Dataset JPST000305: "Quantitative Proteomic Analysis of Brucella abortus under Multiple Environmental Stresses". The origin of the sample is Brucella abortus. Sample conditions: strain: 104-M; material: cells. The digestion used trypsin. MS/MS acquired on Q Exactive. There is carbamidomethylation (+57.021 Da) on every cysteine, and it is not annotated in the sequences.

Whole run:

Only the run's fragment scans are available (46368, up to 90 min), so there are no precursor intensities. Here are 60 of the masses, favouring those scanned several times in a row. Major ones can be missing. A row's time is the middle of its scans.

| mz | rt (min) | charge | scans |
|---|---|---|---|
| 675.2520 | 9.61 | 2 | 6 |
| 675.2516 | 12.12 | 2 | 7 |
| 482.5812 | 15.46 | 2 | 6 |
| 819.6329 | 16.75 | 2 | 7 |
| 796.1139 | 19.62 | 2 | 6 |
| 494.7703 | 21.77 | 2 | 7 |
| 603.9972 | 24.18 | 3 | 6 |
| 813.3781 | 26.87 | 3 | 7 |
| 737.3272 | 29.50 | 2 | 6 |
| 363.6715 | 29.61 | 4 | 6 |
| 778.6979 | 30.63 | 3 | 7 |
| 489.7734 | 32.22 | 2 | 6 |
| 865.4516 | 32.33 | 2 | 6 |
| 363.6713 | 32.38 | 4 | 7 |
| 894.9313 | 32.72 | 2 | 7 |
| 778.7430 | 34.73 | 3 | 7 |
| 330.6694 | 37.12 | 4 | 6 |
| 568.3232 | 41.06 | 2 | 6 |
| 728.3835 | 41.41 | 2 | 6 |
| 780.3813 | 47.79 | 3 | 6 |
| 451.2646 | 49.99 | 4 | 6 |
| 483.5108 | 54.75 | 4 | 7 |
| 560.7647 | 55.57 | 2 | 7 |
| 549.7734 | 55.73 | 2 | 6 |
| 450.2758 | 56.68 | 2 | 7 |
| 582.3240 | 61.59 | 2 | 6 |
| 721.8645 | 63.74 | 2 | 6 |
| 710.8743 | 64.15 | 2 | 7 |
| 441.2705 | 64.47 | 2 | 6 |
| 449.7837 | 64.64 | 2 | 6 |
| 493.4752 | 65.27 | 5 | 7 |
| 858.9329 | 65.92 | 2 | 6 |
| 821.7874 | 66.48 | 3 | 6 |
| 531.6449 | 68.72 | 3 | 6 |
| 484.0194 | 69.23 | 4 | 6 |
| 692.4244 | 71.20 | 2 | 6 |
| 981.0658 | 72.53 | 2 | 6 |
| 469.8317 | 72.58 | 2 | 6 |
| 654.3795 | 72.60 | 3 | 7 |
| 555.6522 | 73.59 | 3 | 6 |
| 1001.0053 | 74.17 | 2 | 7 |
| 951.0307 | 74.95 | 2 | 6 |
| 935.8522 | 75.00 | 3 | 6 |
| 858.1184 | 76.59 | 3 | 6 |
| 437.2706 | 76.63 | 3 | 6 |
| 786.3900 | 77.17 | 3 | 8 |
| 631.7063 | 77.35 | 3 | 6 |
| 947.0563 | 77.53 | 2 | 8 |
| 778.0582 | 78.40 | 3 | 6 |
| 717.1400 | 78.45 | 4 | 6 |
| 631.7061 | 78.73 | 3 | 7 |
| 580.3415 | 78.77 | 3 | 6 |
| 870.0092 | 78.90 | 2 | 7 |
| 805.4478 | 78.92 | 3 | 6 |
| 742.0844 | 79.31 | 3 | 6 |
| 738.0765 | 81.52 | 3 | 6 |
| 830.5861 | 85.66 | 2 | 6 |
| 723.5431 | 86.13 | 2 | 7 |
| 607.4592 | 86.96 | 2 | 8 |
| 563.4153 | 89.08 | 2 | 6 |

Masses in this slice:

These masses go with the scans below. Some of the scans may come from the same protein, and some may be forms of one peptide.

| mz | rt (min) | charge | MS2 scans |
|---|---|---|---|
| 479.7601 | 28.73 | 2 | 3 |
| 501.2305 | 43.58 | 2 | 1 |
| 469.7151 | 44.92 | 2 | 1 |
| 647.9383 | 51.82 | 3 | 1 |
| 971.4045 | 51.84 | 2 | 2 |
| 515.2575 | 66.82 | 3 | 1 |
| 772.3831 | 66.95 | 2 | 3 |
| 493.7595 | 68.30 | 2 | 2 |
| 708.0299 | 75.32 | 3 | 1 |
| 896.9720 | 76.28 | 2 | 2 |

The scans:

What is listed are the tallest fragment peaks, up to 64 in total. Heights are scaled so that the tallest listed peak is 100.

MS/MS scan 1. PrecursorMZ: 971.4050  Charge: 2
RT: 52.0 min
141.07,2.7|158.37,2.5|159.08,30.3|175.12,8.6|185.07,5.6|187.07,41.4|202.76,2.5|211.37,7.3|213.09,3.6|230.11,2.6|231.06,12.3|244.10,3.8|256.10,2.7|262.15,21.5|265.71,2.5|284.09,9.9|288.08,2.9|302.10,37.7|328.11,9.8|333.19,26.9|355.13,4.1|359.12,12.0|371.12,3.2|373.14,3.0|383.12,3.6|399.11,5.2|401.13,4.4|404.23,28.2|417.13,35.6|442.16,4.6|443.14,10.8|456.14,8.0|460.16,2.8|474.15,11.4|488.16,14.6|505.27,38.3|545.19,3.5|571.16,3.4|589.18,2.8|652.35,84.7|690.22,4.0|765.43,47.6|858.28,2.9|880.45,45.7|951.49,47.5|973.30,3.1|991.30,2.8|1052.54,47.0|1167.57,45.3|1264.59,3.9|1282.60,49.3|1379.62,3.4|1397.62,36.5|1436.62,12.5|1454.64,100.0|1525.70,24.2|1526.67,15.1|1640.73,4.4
Sequences that fit:
* DADDAGDDDTADIFTAASR 99%
From: Dps family protein (BruAb1_2123, Q57AB5)
Fragment annotation:
159.08,a2
175.12,y1
187.07,b2
230.11,internal AAS
231.06,internal DD
244.10,internal DAG
262.15,y2
284.09,b3-18
288.08,internal GDD
302.10,b3
333.19,y3
359.12,internal DDAG
373.14,internal ADDA
399.11,b4-18
404.23,y4
417.13,b4
460.16,a5
488.16,b5
505.27,y5
545.19,b6
652.35,y6
765.43,y7
880.45,y8
951.49,y9
973.30,b10-18
1052.54,y10
1167.57,y11
1264.59,y12-18
1282.60,y12
1379.62,y13-18
1397.62,y13
1436.62,y14-18
1454.64,y14

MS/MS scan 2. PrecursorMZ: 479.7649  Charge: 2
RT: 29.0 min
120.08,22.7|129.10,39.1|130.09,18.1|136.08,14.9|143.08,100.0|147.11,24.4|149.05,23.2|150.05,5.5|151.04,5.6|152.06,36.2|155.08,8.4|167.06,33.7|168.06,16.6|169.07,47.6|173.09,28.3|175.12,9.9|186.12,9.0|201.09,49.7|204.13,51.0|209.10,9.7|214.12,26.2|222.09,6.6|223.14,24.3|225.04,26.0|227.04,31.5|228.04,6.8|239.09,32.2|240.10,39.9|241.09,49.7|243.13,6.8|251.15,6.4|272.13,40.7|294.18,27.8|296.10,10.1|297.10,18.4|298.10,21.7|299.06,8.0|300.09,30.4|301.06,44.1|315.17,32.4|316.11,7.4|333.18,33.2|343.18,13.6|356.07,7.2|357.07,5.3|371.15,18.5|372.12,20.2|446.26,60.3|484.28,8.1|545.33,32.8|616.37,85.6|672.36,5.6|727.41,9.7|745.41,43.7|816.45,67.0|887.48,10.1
Sequences that fit:
* AAAEAVLEGK 99%
From: Lipoprotein, hypothetical (BruAb1_2120, Q57AB8)
Fragment annotation:
129.10,y1-18
130.09,y1-17
143.08,b2
147.11,y1
173.09,internal AE-28
186.12,a3
201.09,internal AE
204.13,y2
214.12,b3
243.13,internal LE
272.13,internal AAE
315.17,y3-18
333.18,y3
446.26,y4
545.33,y5
616.37,y6
727.41,y7-18
745.41,y7
816.45,y8

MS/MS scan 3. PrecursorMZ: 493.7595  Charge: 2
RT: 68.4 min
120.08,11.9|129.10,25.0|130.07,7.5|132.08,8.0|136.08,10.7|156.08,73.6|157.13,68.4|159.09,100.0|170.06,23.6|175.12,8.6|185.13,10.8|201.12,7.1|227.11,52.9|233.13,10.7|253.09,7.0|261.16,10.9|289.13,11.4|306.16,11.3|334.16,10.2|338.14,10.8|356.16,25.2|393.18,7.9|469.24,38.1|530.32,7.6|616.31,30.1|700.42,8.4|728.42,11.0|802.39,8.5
Sequences that fit:
* ALWFLEAH 99%
From: Dps family protein (BruAb1_2123, Q57AB5)
Fragment annotation:
120.08,immonium F
156.08,y1
157.13,a2
159.09,immonium W
185.13,b2
227.11,y2
261.16,internal FL
306.16,internal WF-28
334.16,internal WF
338.14,y3-18
356.16,y3
469.24,y4
616.31,y5
802.39,y6

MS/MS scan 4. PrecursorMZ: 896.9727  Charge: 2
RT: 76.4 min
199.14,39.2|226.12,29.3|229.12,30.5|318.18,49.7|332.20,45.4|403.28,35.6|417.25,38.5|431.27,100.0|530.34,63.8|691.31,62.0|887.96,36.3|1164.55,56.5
Sequences that fit: no reliable match

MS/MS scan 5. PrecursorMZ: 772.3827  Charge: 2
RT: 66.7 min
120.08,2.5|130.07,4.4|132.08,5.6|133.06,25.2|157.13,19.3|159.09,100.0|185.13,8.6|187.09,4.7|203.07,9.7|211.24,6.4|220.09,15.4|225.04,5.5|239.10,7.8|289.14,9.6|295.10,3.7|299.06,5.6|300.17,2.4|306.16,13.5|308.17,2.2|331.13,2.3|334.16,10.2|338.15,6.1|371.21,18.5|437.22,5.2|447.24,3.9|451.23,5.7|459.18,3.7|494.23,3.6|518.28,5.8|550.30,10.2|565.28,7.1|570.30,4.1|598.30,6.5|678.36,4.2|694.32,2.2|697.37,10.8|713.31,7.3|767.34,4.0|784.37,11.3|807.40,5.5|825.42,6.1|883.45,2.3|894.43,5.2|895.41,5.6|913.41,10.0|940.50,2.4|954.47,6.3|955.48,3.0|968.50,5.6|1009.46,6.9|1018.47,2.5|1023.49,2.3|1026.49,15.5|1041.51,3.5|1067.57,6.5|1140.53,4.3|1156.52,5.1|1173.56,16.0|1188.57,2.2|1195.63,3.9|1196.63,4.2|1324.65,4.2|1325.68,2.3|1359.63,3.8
Compared with scan 3, this peptide measures about 557.25 Da heavier. Shared peaks include that scan's b2. Moved by the same mass: scan 3's y1 to 713.31 (y6 here), y2 to 784.37 (y7 here), y3 to 913.41 (y8 here), y4 to 1026.49 (y9 here), y5 to 1173.56 (y10 here).
Sequences that fit:
* ALWFLEAHVQESN 99%
From: Dps family protein (BruAb1_2123, Q57AB5)
Fragment annotation:
120.08,immonium F
133.06,y1
157.13,a2
159.09,immonium W
185.13,b2
203.07,y2-17
220.09,y2
300.17,internal LW
306.16,internal WF-28
308.17,internal AHV
331.13,y3-18
334.16,internal WF
338.15,internal EAH
371.21,b3
437.22,internal EAHV
447.24,internal LWF
451.23,internal LEAH
459.18,y4-18
494.23,internal HVQE
518.28,b4
713.31,y6
767.34,y7-17
784.37,y7
913.41,y8
968.50,b8
1009.46,y9-17
1026.49,y9
1067.57,b9
1156.52,y10-17
1173.56,y10
1195.63,b10
1196.63,b10 M+1
1324.65,b11
1359.63,y11

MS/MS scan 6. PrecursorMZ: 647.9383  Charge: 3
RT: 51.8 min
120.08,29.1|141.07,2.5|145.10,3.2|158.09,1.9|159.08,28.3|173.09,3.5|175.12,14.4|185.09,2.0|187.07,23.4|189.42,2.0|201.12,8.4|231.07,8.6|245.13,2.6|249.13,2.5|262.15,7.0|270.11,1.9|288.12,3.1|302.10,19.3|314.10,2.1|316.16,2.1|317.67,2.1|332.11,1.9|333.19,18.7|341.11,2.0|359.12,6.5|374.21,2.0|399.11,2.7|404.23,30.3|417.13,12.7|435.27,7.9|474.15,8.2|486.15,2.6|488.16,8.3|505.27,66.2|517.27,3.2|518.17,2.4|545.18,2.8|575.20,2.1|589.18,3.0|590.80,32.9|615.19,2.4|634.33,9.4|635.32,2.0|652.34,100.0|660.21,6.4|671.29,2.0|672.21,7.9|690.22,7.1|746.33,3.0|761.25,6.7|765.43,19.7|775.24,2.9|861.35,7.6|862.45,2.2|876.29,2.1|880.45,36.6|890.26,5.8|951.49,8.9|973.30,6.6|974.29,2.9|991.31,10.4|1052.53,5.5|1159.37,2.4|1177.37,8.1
The same neutral mass as scan 1, at another charge and at about the same time. Recurring here: that scan's y2, y3, y4, y5, y6, y7, y8 and y9.
Sequences that fit:
* DADDAGDDDTADIFTAASR 99%
From: Dps family protein (BruAb1_2123, Q57AB5)
Fragment annotation:
120.08,immonium F
145.10,internal TA-28
158.09,y1-17
159.08,a2
173.09,internal TA
175.12,y1
187.07,b2
245.13,y2-17
249.13,internal FT
262.15,y2
270.11,internal DTA-18
288.12,internal DTA
314.10,internal DDT-18
316.16,y3-17
317.67,y6-18^2+
332.11,internal DDT
333.19,y3
359.12,internal DDAG
374.21,y7-18^2+
399.11,b4-18
404.23,y4
417.13,b4
488.16,b5
505.27,y5
545.18,b6
634.33,y6-18
652.34,y6
660.21,b7
765.43,y7
775.24,b8
880.45,y8
890.26,b9
951.49,y9
973.30,b10-18
991.31,b10
1159.37,b12-18
1177.37,b12

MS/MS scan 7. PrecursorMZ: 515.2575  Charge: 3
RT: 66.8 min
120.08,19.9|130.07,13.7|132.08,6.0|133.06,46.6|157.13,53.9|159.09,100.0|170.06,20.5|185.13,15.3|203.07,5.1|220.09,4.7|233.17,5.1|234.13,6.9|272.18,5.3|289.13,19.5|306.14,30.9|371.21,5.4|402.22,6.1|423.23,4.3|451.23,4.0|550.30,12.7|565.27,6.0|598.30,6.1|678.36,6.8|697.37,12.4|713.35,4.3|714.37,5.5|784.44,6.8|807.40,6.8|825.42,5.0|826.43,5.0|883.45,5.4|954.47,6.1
The same neutral mass as scan 5, in a different charge state and at about the same time. Shared peaks include scan 5's b2, b3, y1 and y2.
Sequences that fit:
* ALWFLEAHVQESN 90%
From: Dps family protein (BruAb1_2123, Q57AB5)
Fragment annotation:
120.08,immonium F
133.06,y1
157.13,a2
159.09,immonium W
185.13,b2
203.07,y2-17
220.09,y2
371.21,b3
451.23,internal LEAH

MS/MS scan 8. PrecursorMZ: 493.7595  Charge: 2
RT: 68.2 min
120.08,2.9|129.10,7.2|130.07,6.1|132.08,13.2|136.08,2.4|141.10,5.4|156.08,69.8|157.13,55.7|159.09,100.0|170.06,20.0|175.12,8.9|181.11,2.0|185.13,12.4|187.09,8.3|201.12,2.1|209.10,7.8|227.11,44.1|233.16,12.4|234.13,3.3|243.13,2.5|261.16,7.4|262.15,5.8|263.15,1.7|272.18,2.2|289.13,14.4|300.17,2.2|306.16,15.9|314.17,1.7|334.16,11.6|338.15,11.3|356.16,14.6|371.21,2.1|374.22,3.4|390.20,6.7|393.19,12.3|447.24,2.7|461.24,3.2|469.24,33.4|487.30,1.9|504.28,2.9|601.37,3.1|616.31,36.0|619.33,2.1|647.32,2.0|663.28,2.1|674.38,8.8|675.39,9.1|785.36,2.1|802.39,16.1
The same precursor as scan 3 and at about the same time. Recurring here: that scan's b2, y1, y2, y3, y4, y5 and y6.
Sequences that fit:
* ALWFLEAH 99%
From: Dps family protein (BruAb1_2123, Q57AB5)
Fragment annotation:
120.08,immonium F
156.08,y1
157.13,a2
159.09,immonium W
185.13,b2
209.10,y2-18
227.11,y2
243.13,internal LE
261.16,internal FL
272.18,internal LW-28
300.17,internal LW
306.16,internal WF-28
314.17,internal LEA
334.16,internal WF
338.15,y3-18
356.16,y3
371.21,b3
390.20,internal FLE
447.24,internal LWF
461.24,internal FLEA
469.24,y4
616.31,y5
802.39,y6

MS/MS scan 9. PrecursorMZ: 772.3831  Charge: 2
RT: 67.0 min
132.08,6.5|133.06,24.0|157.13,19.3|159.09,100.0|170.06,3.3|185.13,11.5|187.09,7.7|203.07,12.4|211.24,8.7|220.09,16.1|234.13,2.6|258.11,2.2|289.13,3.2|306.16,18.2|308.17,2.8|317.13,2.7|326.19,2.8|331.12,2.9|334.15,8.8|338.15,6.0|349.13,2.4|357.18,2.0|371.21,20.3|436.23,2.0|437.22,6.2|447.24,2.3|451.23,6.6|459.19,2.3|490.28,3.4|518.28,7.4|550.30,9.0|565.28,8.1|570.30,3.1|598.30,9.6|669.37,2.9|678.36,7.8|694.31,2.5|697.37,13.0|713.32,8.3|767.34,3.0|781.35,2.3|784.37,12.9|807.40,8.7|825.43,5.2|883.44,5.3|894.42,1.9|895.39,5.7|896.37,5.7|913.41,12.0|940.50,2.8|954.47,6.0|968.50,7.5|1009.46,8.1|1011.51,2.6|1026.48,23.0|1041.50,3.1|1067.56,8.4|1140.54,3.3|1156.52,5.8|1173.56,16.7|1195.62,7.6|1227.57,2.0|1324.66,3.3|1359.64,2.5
Same precursor as scan 5 and at about the same time. Shared peaks include that scan's y1, y2, y6, y7, y8, y9, y10 and y11.
Sequences that fit:
* ALWFLEAHVQESN 99%
From: Dps family protein (BruAb1_2123, Q57AB5)
Fragment annotation:
133.06,y1
157.13,a2
159.09,immonium W
185.13,b2
203.07,y2-17
220.09,y2
258.11,internal QE
306.16,internal WF-28
308.17,internal AHV
331.12,y3-18
334.15,internal WF
338.15,internal EAH
349.13,y3
357.18,internal VQE
371.21,b3
437.22,internal EAHV
447.24,internal LWF
451.23,internal LEAH
459.19,y4-18
490.28,a4
518.28,b4
713.32,y6
767.34,y7-17
784.37,y7
895.39,y8-18
896.37,y8-17
913.41,y8
940.50,a8
968.50,b8
1009.46,y9-17
1026.48,y9
1067.56,b9
1156.52,y10-17
1173.56,y10
1195.62,b10
1324.66,b11
1359.64,y11

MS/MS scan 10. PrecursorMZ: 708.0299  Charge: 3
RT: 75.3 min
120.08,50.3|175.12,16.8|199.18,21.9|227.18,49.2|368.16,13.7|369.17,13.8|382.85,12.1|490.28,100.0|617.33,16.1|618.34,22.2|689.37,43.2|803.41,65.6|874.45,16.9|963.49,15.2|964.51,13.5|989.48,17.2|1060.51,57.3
Sequences that fit:
* LIENFFQAVADANAQPFAR 99%
From: N-(5'-phosphoribosyl)anthranilate isomerase (trpF, Q57AE9)
Fragment annotation:
120.08,immonium F
175.12,y1
199.18,a2
227.18,b2
490.28,y4
617.33,b5
618.34,y5
689.37,y6
803.41,y7
874.45,y8
963.49,b8
989.48,y9
1060.51,y10

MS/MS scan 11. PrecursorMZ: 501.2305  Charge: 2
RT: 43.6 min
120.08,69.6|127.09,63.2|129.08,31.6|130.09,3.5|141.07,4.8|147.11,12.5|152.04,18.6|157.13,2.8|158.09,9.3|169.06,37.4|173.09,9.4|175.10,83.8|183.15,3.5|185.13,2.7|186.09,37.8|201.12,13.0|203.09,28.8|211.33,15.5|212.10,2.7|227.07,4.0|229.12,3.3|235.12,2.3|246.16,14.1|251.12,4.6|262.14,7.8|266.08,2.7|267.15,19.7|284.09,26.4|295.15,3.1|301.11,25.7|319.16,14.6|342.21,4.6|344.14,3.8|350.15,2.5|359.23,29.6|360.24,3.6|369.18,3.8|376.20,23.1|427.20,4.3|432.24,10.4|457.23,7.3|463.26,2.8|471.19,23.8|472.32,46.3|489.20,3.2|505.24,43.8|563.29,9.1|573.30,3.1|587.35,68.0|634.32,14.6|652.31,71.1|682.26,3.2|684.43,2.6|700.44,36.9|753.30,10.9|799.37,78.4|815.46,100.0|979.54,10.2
Sequences that fit:
* AMFFESNR 95%
From: Lipoprotein, hypothetical (BruAb1_2120, Q57AB8)
Fragment annotation:
120.08,immonium F
158.09,y1-17
203.09,b2
350.15,b3
376.20,y3
505.24,y4
652.31,y5
799.37,y6
Likely interfering peptide: GQDIDILAR (2+, m/z 500.78): b2 186.09, y2 246.16, b3 301.11, y4 472.32, y5 587.35, y6 700.44, y7 815.46

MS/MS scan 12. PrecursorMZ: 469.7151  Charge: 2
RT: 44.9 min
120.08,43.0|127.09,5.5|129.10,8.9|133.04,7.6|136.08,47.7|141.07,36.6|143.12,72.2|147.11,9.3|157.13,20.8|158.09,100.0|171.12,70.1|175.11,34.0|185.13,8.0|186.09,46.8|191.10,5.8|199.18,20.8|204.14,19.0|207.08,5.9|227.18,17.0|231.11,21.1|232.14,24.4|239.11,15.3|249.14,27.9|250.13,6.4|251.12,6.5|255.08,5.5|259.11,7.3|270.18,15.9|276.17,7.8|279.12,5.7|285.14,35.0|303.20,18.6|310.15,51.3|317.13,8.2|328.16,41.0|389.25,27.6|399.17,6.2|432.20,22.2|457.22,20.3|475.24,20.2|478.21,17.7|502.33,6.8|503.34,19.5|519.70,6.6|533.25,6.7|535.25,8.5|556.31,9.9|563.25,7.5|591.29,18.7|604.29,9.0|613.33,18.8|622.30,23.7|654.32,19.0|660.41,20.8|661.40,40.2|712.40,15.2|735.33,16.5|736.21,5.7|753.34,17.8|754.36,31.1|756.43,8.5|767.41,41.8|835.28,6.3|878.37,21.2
Sequences that fit:
* NAMFFHTA 95%
From: Lipoprotein, hypothetical (BruAb1_2120, Q57AB8)
Fragment annotation:
120.08,immonium F
158.09,a2
186.09,b2
191.10,y2
310.15,y3-18
317.13,b3
328.16,y3
432.20,internal FFH
457.22,y4-18
533.25,internal FFHT
563.25,internal MFFH
604.29,y5-18
622.30,y5
735.33,y6-18
753.34,y6

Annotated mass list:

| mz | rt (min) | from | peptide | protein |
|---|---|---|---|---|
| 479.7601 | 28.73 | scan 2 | AAAEAVLEGK | Lipoprotein, hypothetical (Q57AB8) |
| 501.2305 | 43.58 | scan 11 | AMFFESNR | Lipoprotein, hypothetical (Q57AB8) |
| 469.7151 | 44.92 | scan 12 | NAMFFHTA | Lipoprotein, hypothetical (Q57AB8) |
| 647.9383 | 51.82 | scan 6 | DADDAGDDDTADIFTAASR | Dps family protein (Q57AB5) |
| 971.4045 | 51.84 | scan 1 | DADDAGDDDTADIFTAASR | Dps family protein (Q57AB5) |
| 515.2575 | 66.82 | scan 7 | ALWFLEAHVQESN | Dps family protein (Q57AB5) |
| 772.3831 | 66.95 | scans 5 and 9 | ALWFLEAHVQESN | Dps family protein (Q57AB5) |
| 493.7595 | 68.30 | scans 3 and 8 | ALWFLEAH | Dps family protein (Q57AB5) |
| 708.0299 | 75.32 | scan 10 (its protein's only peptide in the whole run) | LIENFFQAVADANAQPFAR | trpF (rests on one peptide) |
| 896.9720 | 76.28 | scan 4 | no label | - |

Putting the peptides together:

- Scans 1, 3, 5, 6, 7, 8 and 9: 3 peptides of Dps family protein (BruAb1_2123, Q57AB5). These scans cover residues 130-148 and 153-165 of its 165 residues.
- Scans 2, 11 and 12: 3 peptides of Lipoprotein, hypothetical (BruAb1_2120, Q57AB8). These scans cover residues 68-75, 130-139 and 146-153 of its 326 residues.